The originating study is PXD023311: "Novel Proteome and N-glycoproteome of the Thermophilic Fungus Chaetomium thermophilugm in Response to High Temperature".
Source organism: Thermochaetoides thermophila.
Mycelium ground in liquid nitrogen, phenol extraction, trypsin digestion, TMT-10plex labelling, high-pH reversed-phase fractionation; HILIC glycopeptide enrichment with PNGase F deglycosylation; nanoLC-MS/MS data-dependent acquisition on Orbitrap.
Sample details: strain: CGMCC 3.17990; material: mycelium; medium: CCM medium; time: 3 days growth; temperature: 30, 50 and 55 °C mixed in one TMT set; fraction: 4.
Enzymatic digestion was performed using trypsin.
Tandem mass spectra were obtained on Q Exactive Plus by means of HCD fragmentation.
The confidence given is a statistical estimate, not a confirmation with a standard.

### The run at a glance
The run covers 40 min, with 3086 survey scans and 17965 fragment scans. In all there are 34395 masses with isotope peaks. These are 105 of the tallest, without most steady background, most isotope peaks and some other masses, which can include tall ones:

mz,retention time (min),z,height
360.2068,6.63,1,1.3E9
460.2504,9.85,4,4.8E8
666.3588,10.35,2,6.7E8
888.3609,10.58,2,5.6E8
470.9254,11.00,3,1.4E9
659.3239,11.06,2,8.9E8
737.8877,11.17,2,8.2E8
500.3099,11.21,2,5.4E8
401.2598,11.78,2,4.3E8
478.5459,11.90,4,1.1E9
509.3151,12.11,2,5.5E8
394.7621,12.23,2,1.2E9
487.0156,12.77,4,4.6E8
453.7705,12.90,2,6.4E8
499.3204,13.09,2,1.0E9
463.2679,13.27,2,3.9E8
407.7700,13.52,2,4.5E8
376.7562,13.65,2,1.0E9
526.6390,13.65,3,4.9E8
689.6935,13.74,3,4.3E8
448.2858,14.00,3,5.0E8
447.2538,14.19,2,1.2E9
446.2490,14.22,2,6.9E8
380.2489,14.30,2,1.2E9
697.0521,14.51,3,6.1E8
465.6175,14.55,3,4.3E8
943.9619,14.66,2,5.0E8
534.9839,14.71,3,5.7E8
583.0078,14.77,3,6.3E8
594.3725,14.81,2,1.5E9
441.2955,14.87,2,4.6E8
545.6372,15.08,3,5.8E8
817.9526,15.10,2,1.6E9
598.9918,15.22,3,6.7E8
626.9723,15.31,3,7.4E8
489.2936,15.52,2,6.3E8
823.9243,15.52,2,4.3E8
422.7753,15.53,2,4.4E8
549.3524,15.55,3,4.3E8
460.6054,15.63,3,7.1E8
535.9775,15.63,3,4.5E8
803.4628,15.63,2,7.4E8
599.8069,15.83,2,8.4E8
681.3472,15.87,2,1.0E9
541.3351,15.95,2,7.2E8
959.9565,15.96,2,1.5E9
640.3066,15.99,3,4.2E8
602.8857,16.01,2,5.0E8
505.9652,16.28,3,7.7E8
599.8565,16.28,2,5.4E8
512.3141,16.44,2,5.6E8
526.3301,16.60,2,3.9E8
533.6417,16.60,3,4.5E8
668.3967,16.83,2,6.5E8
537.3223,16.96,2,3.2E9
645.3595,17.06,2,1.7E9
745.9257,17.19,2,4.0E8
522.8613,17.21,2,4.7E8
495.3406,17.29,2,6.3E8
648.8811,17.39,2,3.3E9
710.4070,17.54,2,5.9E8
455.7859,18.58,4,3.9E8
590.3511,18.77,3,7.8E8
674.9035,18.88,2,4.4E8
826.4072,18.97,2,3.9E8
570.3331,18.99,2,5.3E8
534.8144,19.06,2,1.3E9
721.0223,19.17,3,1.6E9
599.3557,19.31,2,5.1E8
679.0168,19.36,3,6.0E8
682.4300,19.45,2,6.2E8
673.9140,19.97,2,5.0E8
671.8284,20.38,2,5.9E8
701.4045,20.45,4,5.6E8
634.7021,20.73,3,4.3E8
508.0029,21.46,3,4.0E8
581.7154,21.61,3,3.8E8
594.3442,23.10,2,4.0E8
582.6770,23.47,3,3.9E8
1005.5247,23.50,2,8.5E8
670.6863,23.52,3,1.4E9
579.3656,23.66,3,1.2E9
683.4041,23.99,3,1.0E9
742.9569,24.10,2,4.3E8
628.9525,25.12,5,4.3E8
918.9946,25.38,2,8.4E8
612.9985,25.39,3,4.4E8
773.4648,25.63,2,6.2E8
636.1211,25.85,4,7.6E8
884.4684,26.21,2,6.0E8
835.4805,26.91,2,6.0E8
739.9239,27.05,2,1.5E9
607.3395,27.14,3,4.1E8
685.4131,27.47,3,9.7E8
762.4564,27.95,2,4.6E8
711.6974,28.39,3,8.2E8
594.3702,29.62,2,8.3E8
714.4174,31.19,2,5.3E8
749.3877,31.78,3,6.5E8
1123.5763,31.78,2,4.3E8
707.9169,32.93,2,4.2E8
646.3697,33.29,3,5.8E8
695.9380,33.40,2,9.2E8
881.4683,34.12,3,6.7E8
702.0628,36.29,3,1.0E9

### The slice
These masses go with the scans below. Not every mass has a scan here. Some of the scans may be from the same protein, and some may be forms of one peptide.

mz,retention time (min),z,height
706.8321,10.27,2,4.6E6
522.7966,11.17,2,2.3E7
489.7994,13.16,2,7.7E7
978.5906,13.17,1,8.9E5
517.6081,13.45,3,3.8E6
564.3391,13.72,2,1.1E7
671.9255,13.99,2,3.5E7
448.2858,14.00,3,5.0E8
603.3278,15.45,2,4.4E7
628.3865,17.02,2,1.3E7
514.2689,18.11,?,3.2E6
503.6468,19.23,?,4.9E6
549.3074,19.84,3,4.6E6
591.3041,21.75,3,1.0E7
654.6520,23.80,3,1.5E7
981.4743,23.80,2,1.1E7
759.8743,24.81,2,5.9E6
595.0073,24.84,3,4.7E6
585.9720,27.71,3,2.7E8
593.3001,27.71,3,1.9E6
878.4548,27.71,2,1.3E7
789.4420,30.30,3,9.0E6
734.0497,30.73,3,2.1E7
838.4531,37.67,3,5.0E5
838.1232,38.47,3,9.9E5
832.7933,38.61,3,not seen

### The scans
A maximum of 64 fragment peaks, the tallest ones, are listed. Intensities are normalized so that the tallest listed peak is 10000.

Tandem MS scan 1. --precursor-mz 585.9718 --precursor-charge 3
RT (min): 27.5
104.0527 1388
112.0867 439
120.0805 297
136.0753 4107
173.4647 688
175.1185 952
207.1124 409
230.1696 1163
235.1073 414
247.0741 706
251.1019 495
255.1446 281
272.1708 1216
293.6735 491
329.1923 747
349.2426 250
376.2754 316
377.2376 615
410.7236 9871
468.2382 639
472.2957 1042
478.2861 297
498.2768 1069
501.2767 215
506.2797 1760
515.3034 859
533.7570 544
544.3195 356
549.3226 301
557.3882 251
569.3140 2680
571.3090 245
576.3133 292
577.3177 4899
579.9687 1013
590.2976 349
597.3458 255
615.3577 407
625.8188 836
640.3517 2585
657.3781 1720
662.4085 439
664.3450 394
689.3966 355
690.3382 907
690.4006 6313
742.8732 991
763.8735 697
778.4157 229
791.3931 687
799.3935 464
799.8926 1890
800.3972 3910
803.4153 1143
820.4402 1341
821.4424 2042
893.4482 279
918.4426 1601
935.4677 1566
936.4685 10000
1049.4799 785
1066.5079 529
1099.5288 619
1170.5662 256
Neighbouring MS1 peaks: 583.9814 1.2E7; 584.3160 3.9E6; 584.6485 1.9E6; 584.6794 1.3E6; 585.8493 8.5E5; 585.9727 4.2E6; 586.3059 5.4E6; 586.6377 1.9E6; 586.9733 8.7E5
Ions assigned: 175.12: y1; 272.17: y2; 515.30: y4; 293.67: y5^2+; 657.38: y6; 329.19: y6^2+; 820.44: y7; 410.72: y7^2+; 935.47: y8; 468.24: y8^2+; 1066.51: y9; 533.76: y9^2+; 590.30: y10^2+; 625.82: y11^2+; 690.34: y12^2+; 377.24: b1; 506.28: b2; 577.32: b3; 690.40: b4; 821.44: b5; 936.47: b6; 1099.53: b7; 1170.57: b8; 742.87: b11^2+; 791.39: b12^2+; 255.14: y2-NH3; 498.28: y4-NH3; 569.31: y5-NH3; 640.35: y6-NH3; 803.42: y7-NH3; 1049.48: y9-NH3; 349.24: a1; 478.29: a2; 549.32: a3; 662.41: a4; 579.97: precursor-H2O^3+; 207.11: int(YA-CO); 235.11: int(YA); 247.07: int(MD); 104.05: Imm-M; 112.09: Imm-R-NH3; 120.08: Imm-F; 136.08: Imm-Y; 230.17: tag ion
Match: [+229.1629]-FEALMDYAASRPR
ID confidence: 99%
Also possible: none

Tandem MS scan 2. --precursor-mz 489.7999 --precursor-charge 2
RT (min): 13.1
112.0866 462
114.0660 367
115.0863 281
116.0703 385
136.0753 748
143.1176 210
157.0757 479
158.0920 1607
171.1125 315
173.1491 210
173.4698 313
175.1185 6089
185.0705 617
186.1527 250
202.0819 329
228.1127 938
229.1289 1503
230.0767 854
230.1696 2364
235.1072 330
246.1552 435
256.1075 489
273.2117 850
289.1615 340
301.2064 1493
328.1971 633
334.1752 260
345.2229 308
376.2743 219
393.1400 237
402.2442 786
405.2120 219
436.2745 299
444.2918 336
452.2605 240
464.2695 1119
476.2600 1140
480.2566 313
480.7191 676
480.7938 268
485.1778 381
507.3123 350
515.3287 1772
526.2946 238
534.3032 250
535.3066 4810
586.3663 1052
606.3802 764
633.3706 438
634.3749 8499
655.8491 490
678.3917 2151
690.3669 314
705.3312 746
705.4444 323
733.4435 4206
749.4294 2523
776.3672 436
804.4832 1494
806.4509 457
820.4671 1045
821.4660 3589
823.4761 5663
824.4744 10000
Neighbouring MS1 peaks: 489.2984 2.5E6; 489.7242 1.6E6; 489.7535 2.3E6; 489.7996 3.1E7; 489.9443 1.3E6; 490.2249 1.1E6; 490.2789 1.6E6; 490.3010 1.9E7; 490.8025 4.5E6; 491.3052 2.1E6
Ions assigned: 175.12: y1; 246.16: y2; 345.22: y3; 444.29: y4; 515.33: y5; 678.39: y6; 301.21: b1; 464.27: b2; 535.31: b3; 634.37: b4; 733.44: b5; 804.48: b6; 158.09: y1-NH3; 229.13: y2-NH3; 328.20: y3-NH3; 273.21: a1; 436.27: a2; 507.31: a3; 606.38: a4; 705.44: a5; 480.79: precursor-H2O^2+; 143.12: int(AV-CO); 171.11: int(AV); 235.11: int(YA); 334.18: int(YAV); 112.09: Imm-R-NH3; 136.08: Imm-Y; 230.17: tag ion
Match: [+229.1629]-AYAVVAR
ID confidence: 99%
Also possible: none

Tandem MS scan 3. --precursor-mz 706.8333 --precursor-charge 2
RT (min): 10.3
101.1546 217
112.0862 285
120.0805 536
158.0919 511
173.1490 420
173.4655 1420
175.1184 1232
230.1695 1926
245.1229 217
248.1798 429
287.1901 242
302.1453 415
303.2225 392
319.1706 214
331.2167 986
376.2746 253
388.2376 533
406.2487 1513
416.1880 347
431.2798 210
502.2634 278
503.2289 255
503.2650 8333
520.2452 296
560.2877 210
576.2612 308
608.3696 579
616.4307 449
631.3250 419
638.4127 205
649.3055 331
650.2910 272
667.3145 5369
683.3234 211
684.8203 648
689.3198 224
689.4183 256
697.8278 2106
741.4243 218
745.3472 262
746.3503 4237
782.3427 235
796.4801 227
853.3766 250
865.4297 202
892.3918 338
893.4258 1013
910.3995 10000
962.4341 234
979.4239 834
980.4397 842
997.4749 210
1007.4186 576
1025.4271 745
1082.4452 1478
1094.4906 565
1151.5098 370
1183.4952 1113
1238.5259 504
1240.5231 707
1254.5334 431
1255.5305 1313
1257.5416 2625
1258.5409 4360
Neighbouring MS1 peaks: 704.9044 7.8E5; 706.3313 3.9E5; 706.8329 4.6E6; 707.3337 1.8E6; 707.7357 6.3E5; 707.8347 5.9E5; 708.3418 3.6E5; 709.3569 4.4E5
Ions assigned: 175.12: y1; 319.17: y3; 520.25: y5; 667.31: y6; 782.34: y7; 853.38: y8; 910.40: y9; 1025.43: y10; 1082.45: y11; 331.22: b1; 388.24: b2; 503.27: b3; 560.29: b4; 631.33: b5; 746.35: b6; 893.43: b7; 980.44: b8; 1094.49: b9; 1151.51: b10; 158.09: y1-NH3; 245.12: y2-NH3; 302.15: y3-NH3; 416.19: y4-NH3; 649.31: y6-H2O; 650.29: y6-NH3; 892.39: y9-H2O; 1007.42: y10-H2O; 962.43: b8-H2O; 303.22: a1; 697.83: precursor-H2O^2+; 112.09: Imm-R-NH3; 120.08: Imm-F; 230.17: tag ion
Match: [+229.1629]-TGN[+0.9840]GADFSNGSR
ID confidence: 99%
Also possible: none

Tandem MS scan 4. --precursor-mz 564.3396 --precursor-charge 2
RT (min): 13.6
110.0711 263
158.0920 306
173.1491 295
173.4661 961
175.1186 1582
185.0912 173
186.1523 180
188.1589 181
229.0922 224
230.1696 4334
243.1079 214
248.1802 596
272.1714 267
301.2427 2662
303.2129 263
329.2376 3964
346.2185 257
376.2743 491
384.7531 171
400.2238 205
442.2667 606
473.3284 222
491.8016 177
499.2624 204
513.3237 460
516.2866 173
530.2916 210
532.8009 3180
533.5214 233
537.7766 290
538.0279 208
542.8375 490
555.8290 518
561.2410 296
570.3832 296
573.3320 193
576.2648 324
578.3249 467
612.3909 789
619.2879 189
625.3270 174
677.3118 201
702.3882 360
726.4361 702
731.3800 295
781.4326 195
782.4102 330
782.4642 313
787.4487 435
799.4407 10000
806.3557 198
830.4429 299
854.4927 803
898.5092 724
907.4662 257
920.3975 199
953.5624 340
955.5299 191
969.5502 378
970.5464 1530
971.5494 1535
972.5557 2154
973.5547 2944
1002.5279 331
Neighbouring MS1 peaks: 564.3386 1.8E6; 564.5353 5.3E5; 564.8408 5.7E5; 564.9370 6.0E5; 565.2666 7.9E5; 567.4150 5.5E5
Ions assigned: 175.12: y1; 516.29: y4; 702.39: y6; 799.44: y7; 400.22: y7^2+; 329.24: b1; 513.32: b3; 612.39: b4; 726.44: b5; 854.49: b6; 953.56: b7; 158.09: y1-NH3; 499.26: y4-NH3; 781.43: y7-H2O; 782.41: y7-NH3; 301.24: a1; 555.83: precursor-NH3^2+; 185.09: int(PS); 243.11: int(NQ); 625.33: int(PSVNQV); 230.17: tag ion
Match: [+229.1629]-VPSVNQVR
ID confidence: 99%
Also possible: none

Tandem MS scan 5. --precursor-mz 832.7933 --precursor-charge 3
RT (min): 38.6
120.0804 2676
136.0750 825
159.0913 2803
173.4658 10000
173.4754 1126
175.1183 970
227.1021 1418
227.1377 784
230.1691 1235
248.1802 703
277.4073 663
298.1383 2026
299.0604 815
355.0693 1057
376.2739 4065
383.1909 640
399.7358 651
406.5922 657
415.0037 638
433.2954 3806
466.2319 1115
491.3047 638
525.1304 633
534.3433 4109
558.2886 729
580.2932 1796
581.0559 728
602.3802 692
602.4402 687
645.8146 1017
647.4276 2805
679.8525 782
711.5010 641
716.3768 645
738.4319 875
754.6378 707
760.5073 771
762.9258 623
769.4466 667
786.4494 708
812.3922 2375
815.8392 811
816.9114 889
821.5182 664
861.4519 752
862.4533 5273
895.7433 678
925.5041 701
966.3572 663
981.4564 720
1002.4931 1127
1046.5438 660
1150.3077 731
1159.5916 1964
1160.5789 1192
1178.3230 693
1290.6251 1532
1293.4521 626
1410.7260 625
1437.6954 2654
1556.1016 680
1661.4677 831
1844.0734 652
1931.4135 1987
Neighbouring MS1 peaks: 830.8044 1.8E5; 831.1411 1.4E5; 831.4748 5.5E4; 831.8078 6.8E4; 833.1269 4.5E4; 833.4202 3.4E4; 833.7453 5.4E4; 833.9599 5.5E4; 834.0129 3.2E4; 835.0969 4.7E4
Ions assigned: 376.27: y1; 433.30: y2; 534.34: y3; 647.43: y4; 760.51: y5; 862.45: b6; 1159.59: b9; 1290.63: b10; 1437.70: b11; 1046.54: y16-NH3^2+; 298.14: int(PEA); 120.08: Imm-F; 159.09: Imm-W; 230.17: tag ion
Match: [+229.1629]-TGTEMLPEAMFWLLLTGK[+229.1629]
ID confidence: 99%
Also possible: none

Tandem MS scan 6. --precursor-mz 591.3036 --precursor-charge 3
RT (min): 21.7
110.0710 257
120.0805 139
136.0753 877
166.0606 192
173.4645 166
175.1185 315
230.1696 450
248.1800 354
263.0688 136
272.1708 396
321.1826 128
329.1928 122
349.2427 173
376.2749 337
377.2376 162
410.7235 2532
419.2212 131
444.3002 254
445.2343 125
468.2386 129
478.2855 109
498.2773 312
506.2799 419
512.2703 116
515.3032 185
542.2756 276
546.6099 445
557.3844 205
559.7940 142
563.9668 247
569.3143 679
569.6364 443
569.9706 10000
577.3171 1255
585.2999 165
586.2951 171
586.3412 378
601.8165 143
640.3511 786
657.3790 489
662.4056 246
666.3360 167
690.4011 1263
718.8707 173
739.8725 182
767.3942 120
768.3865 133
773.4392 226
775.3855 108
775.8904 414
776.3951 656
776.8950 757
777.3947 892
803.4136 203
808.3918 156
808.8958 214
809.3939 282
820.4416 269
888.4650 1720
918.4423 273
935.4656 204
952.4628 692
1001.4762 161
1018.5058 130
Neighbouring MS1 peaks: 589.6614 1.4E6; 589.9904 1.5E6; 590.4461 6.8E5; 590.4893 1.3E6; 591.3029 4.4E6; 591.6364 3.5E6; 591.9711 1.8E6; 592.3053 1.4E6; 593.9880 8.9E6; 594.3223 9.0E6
Against scan 1, this peptide measures about 16.00 Da heavier. Shared peaks include scan 1's y2, y4, y6, y6^2+, y7, y7^2+, y8 and y8^2+. Moved by the same mass: that scan's b6 to 952.46.
Ions assigned: 175.12: y1; 272.17: y2; 515.30: y4; 586.34: y5; 657.38: y6; 329.19: y6^2+; 820.44: y7; 410.72: y7^2+; 935.47: y8; 468.24: y8^2+; 377.24: b1; 506.28: b2; 577.32: b3; 690.40: b4; 952.46: b6; 498.28: y4-NH3; 569.31: y5-NH3; 640.35: y6-NH3; 803.41: y7-NH3; 918.44: y8-NH3; 1018.51: y9-CH4SO; 773.44: b5-CH4SO; 888.47: b6-CH4SO; 349.24: a1; 478.29: a2; 662.41: a4; 569.97: precursor-CH4SO^3+; 585.30: precursor-H2O^3+; 120.08: Imm-F; 136.08: Imm-Y; 230.17: tag ion
Match: [+229.1629]-FEALM[+15.9949]DYAASRPR
ID confidence: 99%
Also possible: none

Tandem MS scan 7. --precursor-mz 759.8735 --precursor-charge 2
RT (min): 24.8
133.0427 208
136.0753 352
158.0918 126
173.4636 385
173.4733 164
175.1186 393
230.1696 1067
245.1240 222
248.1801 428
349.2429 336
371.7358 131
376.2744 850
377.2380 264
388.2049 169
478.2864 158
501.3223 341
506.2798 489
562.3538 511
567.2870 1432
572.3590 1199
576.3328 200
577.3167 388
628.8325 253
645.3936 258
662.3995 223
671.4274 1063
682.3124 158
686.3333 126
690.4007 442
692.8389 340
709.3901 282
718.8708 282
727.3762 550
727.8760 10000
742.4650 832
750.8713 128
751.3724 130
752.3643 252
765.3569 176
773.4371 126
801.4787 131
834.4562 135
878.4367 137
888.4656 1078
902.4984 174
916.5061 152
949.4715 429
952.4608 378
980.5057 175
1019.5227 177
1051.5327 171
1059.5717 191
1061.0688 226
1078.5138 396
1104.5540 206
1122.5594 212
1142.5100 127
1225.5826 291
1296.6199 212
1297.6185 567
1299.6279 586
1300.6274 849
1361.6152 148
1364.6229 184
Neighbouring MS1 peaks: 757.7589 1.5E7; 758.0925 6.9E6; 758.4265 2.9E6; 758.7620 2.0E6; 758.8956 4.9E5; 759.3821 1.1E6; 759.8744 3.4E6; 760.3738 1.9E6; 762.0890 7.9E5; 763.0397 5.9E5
Relative to scan 6, this peptide measures about 253.16 Da lighter. The peaks in common include scan 6's b1, b2, b3, b4, b6 and y1. Moved by the same mass: scan 6's y7 to 567.29 (y5 here), y8 to 682.31 (y6 here).
Ions assigned: 175.12: y1; 567.29: y5; 682.31: y6; 1142.51: y10; 377.24: b1; 506.28: b2; 577.32: b3; 690.40: b4; 952.46: b6; 158.09: y1-NH3; 245.12: y2-NH3; 878.44: y8-CH4SO; 949.47: y9-CH4SO; 1078.51: y10-CH4SO; 773.44: b5-CH4SO; 888.47: b6-CH4SO; 1051.53: b7-CH4SO; 1122.56: b8-CH4SO; 349.24: a1; 478.29: a2; 727.88: precursor-CH4SO^2+; 750.87: precursor-H2O^2+; 136.08: Imm-Y; 230.17: tag ion; 751.37: precursor-H2O^2+ 13C
Match: [+229.1629]-FEALM[+15.9949]DYAASR
ID confidence: 99%
Also possible: none

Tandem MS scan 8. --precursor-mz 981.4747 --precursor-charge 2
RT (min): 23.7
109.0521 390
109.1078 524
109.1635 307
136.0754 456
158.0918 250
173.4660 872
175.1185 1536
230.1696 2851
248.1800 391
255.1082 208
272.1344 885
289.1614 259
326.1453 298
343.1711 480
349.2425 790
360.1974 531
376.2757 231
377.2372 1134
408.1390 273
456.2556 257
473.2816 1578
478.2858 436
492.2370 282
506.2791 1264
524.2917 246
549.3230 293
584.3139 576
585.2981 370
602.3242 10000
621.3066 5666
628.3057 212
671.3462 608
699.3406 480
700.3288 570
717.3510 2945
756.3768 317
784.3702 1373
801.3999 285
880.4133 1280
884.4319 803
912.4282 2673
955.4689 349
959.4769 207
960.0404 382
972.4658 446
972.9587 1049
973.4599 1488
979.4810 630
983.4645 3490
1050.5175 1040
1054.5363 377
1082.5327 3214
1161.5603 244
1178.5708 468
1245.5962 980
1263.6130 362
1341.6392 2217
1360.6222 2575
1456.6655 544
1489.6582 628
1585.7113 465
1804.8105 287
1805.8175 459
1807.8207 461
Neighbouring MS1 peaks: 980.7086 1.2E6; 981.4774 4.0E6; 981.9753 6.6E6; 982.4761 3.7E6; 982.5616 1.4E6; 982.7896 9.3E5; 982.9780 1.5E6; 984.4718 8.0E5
Ions assigned: 175.12: y1; 289.16: y2; 360.20: y3; 473.28: y4; 602.32: y5; 717.35: y6; 880.41: y7; 979.48: y8; 1050.52: y9; 1178.57: y10; 1341.64: y11; 1456.67: y12; 1585.71: y13; 377.24: b1; 506.28: b2; 621.31: b3; 784.37: b4; 912.43: b5; 983.46: b6; 1082.53: b7; 1245.60: b8; 1360.62: b9; 1489.66: b10; 158.09: y1-NH3; 272.13: y2-NH3; 343.17: y3-NH3; 456.26: y4-NH3; 584.31: y5-H2O; 585.30: y5-NH3; 699.34: y6-H2O; 700.33: y6-NH3; 1161.56: y10-NH3; 349.24: a1; 478.29: a2; 756.38: a4; 884.43: a5; 955.47: a6; 1054.54: a7; 972.47: precursor-H2O^2+; 972.96: precursor-NH3^2+; 408.14: int(EDY); 136.08: Imm-Y; 230.17: tag ion; 973.46: precursor-NH3^2+ 13C
Match: [+229.1629]-FEDYQAVYN[+0.9840]EIANR
ID confidence: 99%
Also possible: none

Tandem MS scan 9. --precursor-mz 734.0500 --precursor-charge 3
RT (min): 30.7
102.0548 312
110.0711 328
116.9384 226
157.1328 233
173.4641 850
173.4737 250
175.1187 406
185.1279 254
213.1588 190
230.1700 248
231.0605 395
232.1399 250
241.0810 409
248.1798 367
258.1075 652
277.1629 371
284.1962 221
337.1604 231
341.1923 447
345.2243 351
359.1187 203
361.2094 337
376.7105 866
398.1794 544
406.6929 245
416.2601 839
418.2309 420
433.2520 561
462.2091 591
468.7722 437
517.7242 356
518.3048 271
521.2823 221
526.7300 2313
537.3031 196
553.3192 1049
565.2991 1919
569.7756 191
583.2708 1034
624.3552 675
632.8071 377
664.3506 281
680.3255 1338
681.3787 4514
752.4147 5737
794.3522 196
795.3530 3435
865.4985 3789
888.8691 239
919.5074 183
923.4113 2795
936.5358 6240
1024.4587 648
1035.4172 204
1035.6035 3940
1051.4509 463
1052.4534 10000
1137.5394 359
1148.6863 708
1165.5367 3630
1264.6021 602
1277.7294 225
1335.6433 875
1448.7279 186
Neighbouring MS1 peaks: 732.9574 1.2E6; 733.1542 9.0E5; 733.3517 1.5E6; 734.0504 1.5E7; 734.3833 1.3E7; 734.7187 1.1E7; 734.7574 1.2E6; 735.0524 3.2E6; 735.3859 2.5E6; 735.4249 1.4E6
Ions assigned: 175.12: y1; 232.14: y2; 345.22: y3; 416.26: y4; 553.32: y5; 277.16: y5^2+; 624.36: y6; 681.38: y7; 341.19: y7^2+; 752.41: y8; 376.71: y8^2+; 865.50: y9; 433.25: y9^2+; 936.54: y10; 468.77: y10^2+; 1035.60: y11; 518.30: y11^2+; 1148.69: y12; 1277.73: y13; 361.21: b1; 418.23: b2; 565.30: b3; 680.33: b4; 795.35: b5; 923.41: b6; 1052.45: b7; 1165.54: b8; 1264.60: b9; 1335.64: b10; 1448.73: b11; 664.35: y7-NH3; 919.51: y10-NH3; 1035.42: b7-NH3; 537.30: a3; 1024.46: a7; 1137.54: a8; 157.13: int(AL-CO); 185.13: int(AL); 213.16: int(IV); 231.06: int(N[+0.9840]D); 258.11: int(QE); 284.20: int(IVA); 337.16: int(AGAH); 359.12: int(N[+0.9840]DQ); 102.05: Imm-E; 110.07: Imm-H; 230.17: tag ion
Match: [+229.1629]-MGFN[+0.9840]DQEIVALAGAHALGR
ID confidence: 99%
Also possible: none

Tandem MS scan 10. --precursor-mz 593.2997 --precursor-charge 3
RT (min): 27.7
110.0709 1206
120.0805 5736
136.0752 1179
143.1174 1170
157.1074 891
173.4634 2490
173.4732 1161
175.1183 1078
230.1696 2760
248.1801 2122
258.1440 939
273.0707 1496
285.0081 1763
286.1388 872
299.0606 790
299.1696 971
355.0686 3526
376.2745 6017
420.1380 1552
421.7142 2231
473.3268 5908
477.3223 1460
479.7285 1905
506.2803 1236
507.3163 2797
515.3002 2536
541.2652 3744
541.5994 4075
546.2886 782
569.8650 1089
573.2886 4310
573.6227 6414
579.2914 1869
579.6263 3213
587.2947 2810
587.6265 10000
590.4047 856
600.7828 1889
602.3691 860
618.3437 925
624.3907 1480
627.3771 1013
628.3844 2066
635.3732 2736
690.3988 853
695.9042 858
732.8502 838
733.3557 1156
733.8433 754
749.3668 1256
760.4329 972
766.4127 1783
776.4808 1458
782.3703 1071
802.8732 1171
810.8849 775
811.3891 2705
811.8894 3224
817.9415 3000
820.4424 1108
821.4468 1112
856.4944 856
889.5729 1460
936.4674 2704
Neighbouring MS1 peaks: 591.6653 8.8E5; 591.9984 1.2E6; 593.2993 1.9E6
Ions assigned: 175.12: y1; 515.30: y4; 820.44: y7; 506.28: b2; 690.40: b4; 821.45: b5; 157.11: y1-H2O; 587.29: precursor-H2O^3+; 587.63: precursor-NH3^3+; 120.08: Imm-F; 136.08: Imm-Y; 230.17: tag ion
Match: [+229.1629]-FEALMDYAASRPR and a sodium ion in place of a proton (+21.982 Da), position not fixed by the fragments
ID confidence: 45%
Also possible: none

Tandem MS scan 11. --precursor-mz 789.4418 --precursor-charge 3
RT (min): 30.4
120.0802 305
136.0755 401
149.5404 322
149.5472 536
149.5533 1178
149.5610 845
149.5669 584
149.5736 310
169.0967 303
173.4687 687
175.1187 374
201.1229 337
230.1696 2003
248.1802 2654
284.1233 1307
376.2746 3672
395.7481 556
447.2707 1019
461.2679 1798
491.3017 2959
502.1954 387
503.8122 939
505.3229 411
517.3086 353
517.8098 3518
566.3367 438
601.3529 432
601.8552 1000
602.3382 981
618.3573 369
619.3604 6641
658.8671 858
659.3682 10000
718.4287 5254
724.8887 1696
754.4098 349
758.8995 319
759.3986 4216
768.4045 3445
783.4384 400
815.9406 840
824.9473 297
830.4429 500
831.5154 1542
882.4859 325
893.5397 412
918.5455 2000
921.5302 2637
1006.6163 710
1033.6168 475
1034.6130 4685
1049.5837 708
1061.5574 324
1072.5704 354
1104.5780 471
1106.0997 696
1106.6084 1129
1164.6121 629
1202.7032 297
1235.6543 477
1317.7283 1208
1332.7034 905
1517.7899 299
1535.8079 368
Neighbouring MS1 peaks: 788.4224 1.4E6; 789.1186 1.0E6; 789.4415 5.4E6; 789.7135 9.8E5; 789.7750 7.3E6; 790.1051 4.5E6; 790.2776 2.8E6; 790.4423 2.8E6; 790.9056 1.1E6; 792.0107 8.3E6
Ions assigned: 376.27: y1; 491.30: y2; 619.36: y3; 718.43: y4; 831.52: y5; 918.55: y6; 1049.58: y7; 1164.61: y8; 1235.65: y9; 1332.70: y10; 395.75: b5^2+; 921.53: b6; 461.27: b6^2+; 1034.61: b7; 517.81: b7^2+; 566.34: b8^2+; 1202.70: b9; 601.86: b9^2+; 1317.73: b10; 659.37: b10^2+; 724.89: b11^2+; 1535.81: b12; 768.40: b12^2+; 824.95: b13^2+; 601.35: y3-H2O; 602.34: y3-NH3; 1517.79: b12-H2O; 759.40: b12-H2O^2+; 815.94: b13-H2O^2+; 1006.62: a7; 783.44: precursor-H2O^3+
Match: TK[+229.1629]SLMMLPADMSLVQDK[+229.1629]
ID confidence: 90%
Also possible: none

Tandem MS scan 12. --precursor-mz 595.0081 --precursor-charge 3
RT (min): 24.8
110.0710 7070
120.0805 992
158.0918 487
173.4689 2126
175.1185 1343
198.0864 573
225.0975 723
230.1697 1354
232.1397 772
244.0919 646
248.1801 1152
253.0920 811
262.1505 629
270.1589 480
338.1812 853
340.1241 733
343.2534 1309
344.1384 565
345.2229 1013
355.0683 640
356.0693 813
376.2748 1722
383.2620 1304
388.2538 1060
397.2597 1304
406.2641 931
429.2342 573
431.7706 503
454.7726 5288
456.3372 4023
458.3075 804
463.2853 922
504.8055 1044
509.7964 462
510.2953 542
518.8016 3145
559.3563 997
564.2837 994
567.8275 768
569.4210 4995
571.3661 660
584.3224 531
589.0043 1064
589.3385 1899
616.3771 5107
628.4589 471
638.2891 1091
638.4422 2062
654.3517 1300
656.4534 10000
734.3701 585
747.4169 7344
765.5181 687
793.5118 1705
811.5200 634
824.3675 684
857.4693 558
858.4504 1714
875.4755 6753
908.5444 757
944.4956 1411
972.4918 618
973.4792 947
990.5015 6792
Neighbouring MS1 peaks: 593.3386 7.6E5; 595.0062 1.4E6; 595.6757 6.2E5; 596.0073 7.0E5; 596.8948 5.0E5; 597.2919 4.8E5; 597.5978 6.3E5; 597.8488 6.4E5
Ions assigned: 175.12: y1; 232.14: y2; 345.22: y3; 458.31: y4; 559.36: y5; 616.38: y6; 747.42: y7; 875.48: y8; 990.50: y9; 564.28: y10^2+; 343.25: b1; 456.34: b2; 569.42: b3; 656.45: b4; 793.51: b5; 397.26: b5^2+; 908.54: b6; 454.77: b6^2+; 518.80: b7^2+; 584.32: b8^2+; 158.09: y1-NH3; 857.47: y8-H2O; 858.45: y8-NH3; 429.23: y8-H2O^2+; 972.49: y9-H2O; 973.48: y9-NH3; 638.44: b4-H2O; 388.25: b5-H2O^2+; 509.80: b7-H2O^2+; 654.35: b10-H2O^2+; 628.46: a4; 765.52: a5; 589.00: precursor-H2O^3+; 225.10: int(SH); 244.09: int(N[+0.9840]Q); 253.09: int(HN[+0.9840]); 338.18: int(ISH); 340.12: int(SHN[+0.9840]); 110.07: Imm-H; 230.17: tag ion; 510.30: b7-H2O^2+ 13C; 589.34: precursor-H2O^3+ 13C
Match: [+229.1629]-LLISHN[+0.9840]QMGTIIGR
ID confidence: 99%
Also possible: none

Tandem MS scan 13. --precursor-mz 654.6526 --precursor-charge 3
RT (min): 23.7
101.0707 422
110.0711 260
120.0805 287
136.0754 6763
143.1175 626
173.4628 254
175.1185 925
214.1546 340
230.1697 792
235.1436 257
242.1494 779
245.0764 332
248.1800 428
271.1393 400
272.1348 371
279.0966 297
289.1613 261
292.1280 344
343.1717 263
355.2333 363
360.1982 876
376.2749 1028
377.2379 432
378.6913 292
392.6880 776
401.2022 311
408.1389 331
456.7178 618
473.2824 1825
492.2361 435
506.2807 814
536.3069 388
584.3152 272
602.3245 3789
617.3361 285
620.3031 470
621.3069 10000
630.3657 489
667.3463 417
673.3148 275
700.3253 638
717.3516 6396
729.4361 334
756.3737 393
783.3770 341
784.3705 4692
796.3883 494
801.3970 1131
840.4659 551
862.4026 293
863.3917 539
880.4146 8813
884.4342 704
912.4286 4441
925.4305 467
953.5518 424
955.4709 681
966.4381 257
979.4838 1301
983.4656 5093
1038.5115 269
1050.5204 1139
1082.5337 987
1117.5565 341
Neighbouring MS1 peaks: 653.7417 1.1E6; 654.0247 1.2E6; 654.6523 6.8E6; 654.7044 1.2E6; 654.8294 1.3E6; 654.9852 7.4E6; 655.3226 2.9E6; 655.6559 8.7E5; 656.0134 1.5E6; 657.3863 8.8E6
Same neutral mass as scan 8, in a different charge state and at about the same time. Recurring here: that scan's y2, y3, y4, y5, y6, y7, y8 and y9.
Ions assigned: 175.12: y1; 289.16: y2; 360.20: y3; 473.28: y4; 602.32: y5; 717.35: y6; 880.41: y7; 979.48: y8; 1050.52: y9; 377.24: b1; 506.28: b2; 621.31: b3; 784.37: b4; 912.43: b5; 983.47: b6; 1082.53: b7; 272.13: y2-NH3; 343.17: y3-NH3; 584.32: y5-H2O; 700.33: y6-NH3; 862.40: y7-H2O; 863.39: y7-NH3; 966.44: b6-NH3; 756.37: a4; 884.43: a5; 955.47: a6; 245.08: int(ED); 279.10: int(DY); 292.13: int(YQ); 408.14: int(EDY); 101.07: Imm-Q; 120.08: Imm-F; 136.08: Imm-Y; 230.17: tag ion
Match: [+229.1629]-FEDYQAVYN[+0.9840]EIANR
ID confidence: 99%
Also possible: none

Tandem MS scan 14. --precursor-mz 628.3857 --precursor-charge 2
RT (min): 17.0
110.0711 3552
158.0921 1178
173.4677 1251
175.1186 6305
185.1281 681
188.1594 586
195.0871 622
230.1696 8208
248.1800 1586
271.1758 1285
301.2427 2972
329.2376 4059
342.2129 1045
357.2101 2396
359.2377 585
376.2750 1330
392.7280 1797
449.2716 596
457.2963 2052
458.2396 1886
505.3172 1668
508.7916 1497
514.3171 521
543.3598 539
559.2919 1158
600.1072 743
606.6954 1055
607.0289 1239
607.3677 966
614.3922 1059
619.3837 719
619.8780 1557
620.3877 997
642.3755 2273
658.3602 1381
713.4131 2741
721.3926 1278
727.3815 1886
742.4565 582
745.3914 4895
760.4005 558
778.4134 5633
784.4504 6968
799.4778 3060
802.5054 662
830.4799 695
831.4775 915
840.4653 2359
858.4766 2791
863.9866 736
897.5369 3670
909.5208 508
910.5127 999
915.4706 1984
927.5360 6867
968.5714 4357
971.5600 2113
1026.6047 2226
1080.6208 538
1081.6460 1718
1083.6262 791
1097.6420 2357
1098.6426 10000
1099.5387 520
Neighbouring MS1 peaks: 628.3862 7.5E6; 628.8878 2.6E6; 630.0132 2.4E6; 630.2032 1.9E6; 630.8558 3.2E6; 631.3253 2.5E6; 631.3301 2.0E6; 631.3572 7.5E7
Ions assigned: 175.12: y1; 359.24: y3; 543.36: y5; 614.39: y6; 742.46: y7; 799.48: y8; 927.54: y9; 329.24: b1; 457.30: b2; 514.32: b3; 642.38: b4; 713.41: b5; 784.45: b6; 897.54: b7; 968.57: b8; 1081.65: b9; 158.09: y1-NH3; 271.18: y2-NH3; 342.21: y3-NH3; 910.51: y9-NH3; 301.24: a1; 619.38: precursor-H2O^2+; 619.88: precursor-NH3^2+; 185.13: int(AL); 230.17: tag ion
Match: [+229.1629]-VQGQAALALR
ID confidence: 99%
Also possible: none

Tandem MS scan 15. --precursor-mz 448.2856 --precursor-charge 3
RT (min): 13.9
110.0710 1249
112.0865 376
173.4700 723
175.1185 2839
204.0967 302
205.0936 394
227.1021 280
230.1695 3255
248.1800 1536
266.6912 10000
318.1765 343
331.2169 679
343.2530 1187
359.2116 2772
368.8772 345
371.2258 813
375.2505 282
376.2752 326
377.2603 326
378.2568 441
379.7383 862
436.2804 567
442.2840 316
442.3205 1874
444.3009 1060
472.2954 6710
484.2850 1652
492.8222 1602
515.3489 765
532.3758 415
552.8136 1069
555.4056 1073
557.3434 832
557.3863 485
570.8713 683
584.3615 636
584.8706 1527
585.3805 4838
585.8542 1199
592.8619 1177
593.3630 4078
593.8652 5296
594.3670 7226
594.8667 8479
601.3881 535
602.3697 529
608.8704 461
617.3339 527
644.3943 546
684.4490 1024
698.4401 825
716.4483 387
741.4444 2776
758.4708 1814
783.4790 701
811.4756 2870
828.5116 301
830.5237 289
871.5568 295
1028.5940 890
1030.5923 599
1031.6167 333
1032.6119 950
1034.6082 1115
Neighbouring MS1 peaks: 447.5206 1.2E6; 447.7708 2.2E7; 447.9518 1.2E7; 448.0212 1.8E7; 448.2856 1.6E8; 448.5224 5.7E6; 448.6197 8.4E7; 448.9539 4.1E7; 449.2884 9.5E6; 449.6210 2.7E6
Ions assigned: 175.12: y1; 532.38: y2; 266.69: y2^2+; 758.47: y4; 379.74: y4^2+; 871.56: y5; 436.28: y5^2+; 492.82: y6^2+; 359.21: b1; 472.30: b2; 585.38: b3; 811.48: b5; 584.87: b6^2+; 515.35: y2-NH3; 644.39: y3-NH3; 741.44: y4-NH3; 371.23: y4-NH3^2+; 444.30: a2; 557.39: a3; 783.48: a5; 442.28: precursor-H2O^3+; 227.10: int(PE); 584.36: int(PEK[+229.1629]); 112.09: Imm-R-NH3; 230.17: tag ion
Match: [+229.1629]-EIIPEK[+229.1629]R
ID confidence: 99%
Also possible: none

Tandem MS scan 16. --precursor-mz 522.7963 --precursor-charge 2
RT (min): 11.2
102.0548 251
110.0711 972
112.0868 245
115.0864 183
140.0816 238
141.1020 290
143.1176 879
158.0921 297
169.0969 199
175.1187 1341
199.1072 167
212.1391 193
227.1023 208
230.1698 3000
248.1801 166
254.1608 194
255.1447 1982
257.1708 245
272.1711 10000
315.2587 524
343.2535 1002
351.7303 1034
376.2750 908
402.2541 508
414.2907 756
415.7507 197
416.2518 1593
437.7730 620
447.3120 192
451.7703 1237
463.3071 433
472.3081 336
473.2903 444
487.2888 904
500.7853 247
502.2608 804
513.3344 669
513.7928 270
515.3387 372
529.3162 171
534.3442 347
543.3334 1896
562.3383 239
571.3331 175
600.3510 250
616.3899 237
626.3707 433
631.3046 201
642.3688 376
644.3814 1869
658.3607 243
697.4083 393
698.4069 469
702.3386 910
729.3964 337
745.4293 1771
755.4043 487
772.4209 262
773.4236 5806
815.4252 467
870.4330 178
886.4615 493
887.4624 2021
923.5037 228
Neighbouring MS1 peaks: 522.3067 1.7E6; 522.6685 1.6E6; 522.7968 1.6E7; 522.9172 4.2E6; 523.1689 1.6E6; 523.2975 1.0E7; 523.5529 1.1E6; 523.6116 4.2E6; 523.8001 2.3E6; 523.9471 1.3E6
Ions assigned: 175.12: y1; 272.17: y2; 502.26: y4; 631.30: y5; 702.34: y6; 343.25: b1; 414.29: b2; 543.33: b3; 644.38: b4; 773.42: b5; 158.09: y1-NH3; 254.16: y2-H2O; 255.14: y2-NH3; 626.37: b4-H2O; 315.26: a1; 515.34: a3; 616.39: a4; 745.43: a5; 513.79: precursor-H2O^2+; 199.11: int(EP-CO); 227.10: int(EP); 102.05: Imm-E; 112.09: Imm-R-NH3; 230.17: tag ion
Match: [+229.1629]-LAETEPR
ID confidence: 99%
Also possible: none

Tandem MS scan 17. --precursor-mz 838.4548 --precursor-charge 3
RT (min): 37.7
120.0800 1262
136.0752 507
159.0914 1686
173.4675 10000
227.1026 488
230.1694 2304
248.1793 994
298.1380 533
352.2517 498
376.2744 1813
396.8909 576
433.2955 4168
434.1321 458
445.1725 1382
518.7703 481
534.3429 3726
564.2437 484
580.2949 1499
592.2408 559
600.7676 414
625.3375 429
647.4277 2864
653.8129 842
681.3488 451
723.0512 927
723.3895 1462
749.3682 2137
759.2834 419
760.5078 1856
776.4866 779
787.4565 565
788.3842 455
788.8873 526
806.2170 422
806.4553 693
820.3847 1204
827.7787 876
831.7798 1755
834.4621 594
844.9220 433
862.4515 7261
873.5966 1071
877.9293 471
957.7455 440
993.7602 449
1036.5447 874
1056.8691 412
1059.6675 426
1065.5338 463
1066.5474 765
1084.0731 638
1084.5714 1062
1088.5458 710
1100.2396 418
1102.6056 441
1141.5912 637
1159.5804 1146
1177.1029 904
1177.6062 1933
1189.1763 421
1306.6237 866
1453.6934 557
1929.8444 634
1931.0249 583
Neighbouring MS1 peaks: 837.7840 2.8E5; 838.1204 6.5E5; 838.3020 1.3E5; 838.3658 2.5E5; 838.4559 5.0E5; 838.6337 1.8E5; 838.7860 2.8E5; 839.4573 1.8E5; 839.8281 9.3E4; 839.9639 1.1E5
Ions assigned: 376.27: y1; 433.30: y2; 534.34: y3; 647.43: y4; 760.51: y5; 873.60: y6; 1059.67: y7; 749.37: b5; 862.45: b6; 1088.55: b8; 1159.58: b9; 1306.62: b10; 1453.69: b11; 834.46: a6; 227.10: int(PE); 298.14: int(PEA); 445.17: int(PEAM[+15.9949]); 592.24: int(PEAM[+15.9949]F); 120.08: Imm-F; 159.09: Imm-W; 230.17: tag ion
Match: [+229.1629]-TGTEMLPEAM[+15.9949]FWLLLTGK[+229.1629] isolated at M+1
ID confidence: 99%
Also possible: none

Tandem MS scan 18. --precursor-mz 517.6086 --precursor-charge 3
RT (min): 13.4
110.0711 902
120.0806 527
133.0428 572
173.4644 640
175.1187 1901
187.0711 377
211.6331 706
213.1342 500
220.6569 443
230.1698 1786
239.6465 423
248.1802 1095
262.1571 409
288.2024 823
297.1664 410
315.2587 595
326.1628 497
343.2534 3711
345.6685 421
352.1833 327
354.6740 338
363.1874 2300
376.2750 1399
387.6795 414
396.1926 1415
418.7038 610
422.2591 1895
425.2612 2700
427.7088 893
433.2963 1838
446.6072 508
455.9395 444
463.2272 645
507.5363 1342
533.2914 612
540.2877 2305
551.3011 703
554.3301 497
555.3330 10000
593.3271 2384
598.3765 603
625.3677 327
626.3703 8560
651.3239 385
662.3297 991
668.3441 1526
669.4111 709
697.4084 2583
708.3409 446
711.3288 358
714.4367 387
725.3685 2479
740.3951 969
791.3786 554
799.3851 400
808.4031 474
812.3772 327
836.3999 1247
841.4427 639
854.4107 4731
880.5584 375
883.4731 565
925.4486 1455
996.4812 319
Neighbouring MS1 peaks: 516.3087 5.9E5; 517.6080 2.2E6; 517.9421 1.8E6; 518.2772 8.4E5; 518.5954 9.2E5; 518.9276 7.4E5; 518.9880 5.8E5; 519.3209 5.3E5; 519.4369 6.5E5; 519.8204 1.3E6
Ions assigned: 175.12: y1; 288.20: y2; 425.26: y3; 213.13: y3^2+; 540.29: y4; 668.34: y5; 725.37: y6; 363.19: y6^2+; 854.41: y7; 427.71: y7^2+; 925.45: y8; 463.23: y8^2+; 996.48: y9; 343.25: b1; 555.33: b3; 626.37: b4; 697.41: b5; 883.47: b7; 651.32: y5-NH3; 326.16: y5-NH3^2+; 708.34: y6-NH3; 354.67: y6-NH3^2+; 836.40: y7-H2O; 418.70: y7-H2O^2+; 315.26: a1; 598.38: a4; 669.41: a5; 187.07: int(DA); 110.07: Imm-H; 230.17: tag ion
Match: [+229.1629]-LPDAAQ[+0.9840]GQDHLR
ID confidence: 99%
Also possible: none

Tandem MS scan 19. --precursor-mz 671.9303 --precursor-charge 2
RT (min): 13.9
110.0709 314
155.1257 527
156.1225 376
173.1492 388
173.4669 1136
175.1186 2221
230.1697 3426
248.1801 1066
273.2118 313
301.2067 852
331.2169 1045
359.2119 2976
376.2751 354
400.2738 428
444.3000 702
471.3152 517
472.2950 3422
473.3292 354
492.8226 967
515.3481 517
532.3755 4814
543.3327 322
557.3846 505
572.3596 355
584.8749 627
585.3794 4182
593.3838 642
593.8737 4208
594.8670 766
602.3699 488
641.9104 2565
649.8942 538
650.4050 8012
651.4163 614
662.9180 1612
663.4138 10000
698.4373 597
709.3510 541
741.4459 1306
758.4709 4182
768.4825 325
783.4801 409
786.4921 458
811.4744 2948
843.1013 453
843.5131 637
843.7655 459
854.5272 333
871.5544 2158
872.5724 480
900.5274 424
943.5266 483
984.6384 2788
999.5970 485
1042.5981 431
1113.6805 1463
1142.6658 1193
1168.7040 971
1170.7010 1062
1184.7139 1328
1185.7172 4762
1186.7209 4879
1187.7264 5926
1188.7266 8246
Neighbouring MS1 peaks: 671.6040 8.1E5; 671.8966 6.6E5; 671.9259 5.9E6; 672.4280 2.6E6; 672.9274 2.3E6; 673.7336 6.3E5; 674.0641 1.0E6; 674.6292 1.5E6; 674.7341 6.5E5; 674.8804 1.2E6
Same neutral mass as scan 15, in a different charge state and at about the same time. The peaks in common include scan 15's b3, b5, b6^2+, y1, y2, y4, y5 and y6^2+.
Ions assigned: 175.12: y1; 532.38: y2; 758.47: y4; 871.55: y5; 984.64: y6; 492.82: y6^2+; 359.21: b1; 472.30: b2; 585.38: b3; 811.47: b5; 584.87: b6^2+; 515.35: y2-NH3; 741.45: y4-NH3; 854.53: y5-NH3; 331.22: a1; 444.30: a2; 557.38: a3; 783.48: a5; 662.92: precursor-H2O^2+; 663.41: precursor-NH3^2+; 230.17: tag ion
Match: [+229.1629]-EIIPEK[+229.1629]R
ID confidence: 90%
Also possible: none

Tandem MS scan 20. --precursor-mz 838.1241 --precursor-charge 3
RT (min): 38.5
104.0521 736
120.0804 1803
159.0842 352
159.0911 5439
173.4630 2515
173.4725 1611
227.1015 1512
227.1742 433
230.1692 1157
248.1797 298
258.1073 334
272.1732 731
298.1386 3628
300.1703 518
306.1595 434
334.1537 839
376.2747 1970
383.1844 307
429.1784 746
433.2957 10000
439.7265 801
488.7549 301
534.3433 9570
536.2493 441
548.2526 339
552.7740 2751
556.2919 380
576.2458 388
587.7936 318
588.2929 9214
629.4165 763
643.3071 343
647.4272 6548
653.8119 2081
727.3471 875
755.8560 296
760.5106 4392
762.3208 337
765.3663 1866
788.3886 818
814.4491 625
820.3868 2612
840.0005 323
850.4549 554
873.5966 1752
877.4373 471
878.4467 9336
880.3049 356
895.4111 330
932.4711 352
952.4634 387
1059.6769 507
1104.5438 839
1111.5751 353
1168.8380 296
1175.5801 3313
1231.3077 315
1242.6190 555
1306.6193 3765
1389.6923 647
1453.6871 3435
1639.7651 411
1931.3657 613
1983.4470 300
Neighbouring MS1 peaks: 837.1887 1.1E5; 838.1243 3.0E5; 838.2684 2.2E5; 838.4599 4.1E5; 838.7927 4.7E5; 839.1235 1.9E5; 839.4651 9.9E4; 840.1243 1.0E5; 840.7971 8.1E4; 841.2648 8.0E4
Compared with scan 5, the neutral mass is about 15.99 Da heavier. Shared peaks include scan 5's y1, y2, y3, y4 and y5. Shifted by that mass: that scan's b6 to 878.45, b9 to 1175.58, b10 to 1306.62, b11 to 1453.69.
Ions assigned: 376.27: y1; 433.30: y2; 534.34: y3; 647.43: y4; 760.51: y5; 873.60: y6; 1059.68: y7; 765.37: b5; 878.45: b6; 1104.54: b8; 1175.58: b9; 1306.62: b10; 1453.69: b11; 1639.77: b12; 629.42: y4-H2O; 814.45: b6-CH4SO; 1111.58: b9-CH4SO; 1242.62: b10-CH4SO; 1389.69: b11-CH4SO; 850.45: a6; 227.10: int(PE); 227.17: int(LL); 272.17: int(WL-CO); 298.14: int(PEA); 300.17: int(WL); 306.16: int(FW-CO); 334.15: int(FW); 429.18: int(PEAM); 576.25: int(PEAMF); 762.32: int(PEAMFW); 104.05: Imm-M; 120.08: Imm-F; 159.09: Imm-W; 230.17: tag ion
Match: [+229.1629]-TGTEM[+15.9949]LPEAMFWLLLTGK[+229.1629]
ID confidence: 99%
Also possible: none

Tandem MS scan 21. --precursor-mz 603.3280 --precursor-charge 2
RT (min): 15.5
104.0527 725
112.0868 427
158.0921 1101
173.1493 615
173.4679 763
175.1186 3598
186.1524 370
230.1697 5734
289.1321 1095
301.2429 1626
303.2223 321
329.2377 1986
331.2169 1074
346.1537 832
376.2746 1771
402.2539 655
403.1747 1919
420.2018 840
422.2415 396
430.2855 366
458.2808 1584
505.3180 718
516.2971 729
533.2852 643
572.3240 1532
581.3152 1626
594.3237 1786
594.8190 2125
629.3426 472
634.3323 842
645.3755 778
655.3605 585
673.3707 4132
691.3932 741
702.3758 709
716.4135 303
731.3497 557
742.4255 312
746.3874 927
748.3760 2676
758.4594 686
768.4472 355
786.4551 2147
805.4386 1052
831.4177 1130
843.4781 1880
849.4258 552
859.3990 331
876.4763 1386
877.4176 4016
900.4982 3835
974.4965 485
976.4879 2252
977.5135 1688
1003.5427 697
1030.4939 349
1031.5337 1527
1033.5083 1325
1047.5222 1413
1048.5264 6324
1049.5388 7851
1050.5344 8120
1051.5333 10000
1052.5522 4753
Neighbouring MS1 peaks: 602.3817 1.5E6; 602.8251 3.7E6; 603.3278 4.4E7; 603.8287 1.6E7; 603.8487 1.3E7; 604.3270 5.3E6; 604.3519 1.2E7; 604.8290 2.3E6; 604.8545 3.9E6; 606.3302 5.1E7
Ions assigned: 175.12: y1; 420.20: y4; 533.29: y5; 634.33: y6; 748.38: y7; 877.42: y8; 329.24: b1; 458.28: b2; 572.32: b3; 673.37: b4; 786.46: b5; 843.48: b6; 900.50: b7; 1031.53: b8; 158.09: y1-NH3; 289.13: y2-NH3; 346.15: y3-NH3; 403.17: y4-NH3; 731.35: y7-NH3; 655.36: b4-H2O; 768.45: b5-H2O; 301.24: a1; 430.29: a2; 645.38: a4; 758.46: a5; 1003.54: a8; 594.32: precursor-H2O^2+; 594.82: precursor-NH3^2+; 104.05: Imm-M; 112.09: Imm-R-NH3; 230.17: tag ion
Match: [+229.1629]-VENTIGGMR
ID confidence: 99%
Also possible: none

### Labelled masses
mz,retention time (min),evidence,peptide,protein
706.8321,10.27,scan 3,[+229.1629]-TGN[+0.9840]GADFSNGSR,K Homology domain-containing protein (G0S5Z9)
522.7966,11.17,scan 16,[+229.1629]-LAETEPR,Vacuolar protein 8 (G0S7V6)
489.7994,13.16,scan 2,[+229.1629]-AYAVVAR,K Homology domain-containing protein (G0S5Z9)
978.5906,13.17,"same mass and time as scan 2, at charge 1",[+229.1629]-AYAVVAR,K Homology domain-containing protein (G0S5Z9)
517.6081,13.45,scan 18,[+229.1629]-LPDAAQ[+0.9840]GQDHLR,Peroxidase (G0SBM7)
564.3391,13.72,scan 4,[+229.1629]-VPSVNQVR,Citrate synthase (G0S0Q0)
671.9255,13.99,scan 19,[+229.1629]-EIIPEK[+229.1629]R,Citrate synthase (G0S0Q0)
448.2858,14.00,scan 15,[+229.1629]-EIIPEK[+229.1629]R,Citrate synthase (G0S0Q0)
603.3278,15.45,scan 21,[+229.1629]-VENTIGGMR,Citrate synthase (G0S0Q0)
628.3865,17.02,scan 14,[+229.1629]-VQGQAALALR,Vacuolar protein 8 (G0S7V6)
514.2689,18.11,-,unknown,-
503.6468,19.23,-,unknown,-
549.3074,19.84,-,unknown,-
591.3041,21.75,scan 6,[+229.1629]-FEALM[+15.9949]DYAASRPR,Citrate synthase (G0S0Q0)
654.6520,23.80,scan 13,[+229.1629]-FEDYQAVYN[+0.9840]EIANR,Peroxidase (G0SBM7)
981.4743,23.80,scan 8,[+229.1629]-FEDYQAVYN[+0.9840]EIANR,Peroxidase (G0SBM7)
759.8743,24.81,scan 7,[+229.1629]-FEALM[+15.9949]DYAASR,Citrate synthase (G0S0Q0)
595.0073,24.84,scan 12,[+229.1629]-LLISHN[+0.9840]QMGTIIGR,K Homology domain-containing protein (G0S5Z9)
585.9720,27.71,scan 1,[+229.1629]-FEALMDYAASRPR,Citrate synthase (G0S0Q0)
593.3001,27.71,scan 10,[+229.1629]-FEALMDYAASRPR with a sodium ion in place of a proton (+21.982 Da) (unlocalised) (only a guess),"Citrate synthase (G0S0Q0), if the peptide is right"
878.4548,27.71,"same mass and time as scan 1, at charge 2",[+229.1629]-FEALMDYAASRPR,Citrate synthase (G0S0Q0)
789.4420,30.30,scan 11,TK[+229.1629]SLMMLPADMSLVQDK[+229.1629],Peroxidase (G0SBM7)
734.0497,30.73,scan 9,[+229.1629]-MGFN[+0.9840]DQEIVALAGAHALGR,Peroxidase (G0SBM7)
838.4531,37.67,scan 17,[+229.1629]-TGTEMLPEAM[+15.9949]FWLLLTGK[+229.1629] isolated at M+1,Citrate synthase (G0S0Q0)
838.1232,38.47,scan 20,[+229.1629]-TGTEM[+15.9949]LPEAMFWLLLTGK[+229.1629],Citrate synthase (G0S0Q0)
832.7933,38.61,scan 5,[+229.1629]-TGTEMLPEAMFWLLLTGK[+229.1629],Citrate synthase (G0S0Q0)

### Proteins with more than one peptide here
- Scans 1, 4, 5, 6, 7, 15, 17, 19, 20 and 21: 6 peptides of Citrate synthase (CTHT_0010810, G0S0Q0, Chaetomium thermophilum). These scans cover residues 43-49, 68-76, 113-138 and 364-376 of its 473 residues. Scan 10 may belong here too.
- Scans 2, 3 and 12: 3 peptides of K Homology domain-containing protein (CTHT_0025510, G0S5Z9, Chaetomium thermophilum). These scans cover residues 110-116, 141-154 and 240-251 of its 373 residues.
- Scans 8, 9, 11, 13 and 18: 4 peptides of Peroxidase (CTHT_0054130, G0SBM7, Chaetomium thermophilum). These scans cover residues 81-94, 208-219, 225-243 and 291-307 of its 355 residues.
- Scans 14 and 16: 2 peptides of Vacuolar protein 8 (CTHT_0028960, G0S7V6, Chaetomium thermophilum). These scans cover residues 247-253 and 269-278 of its 554 residues.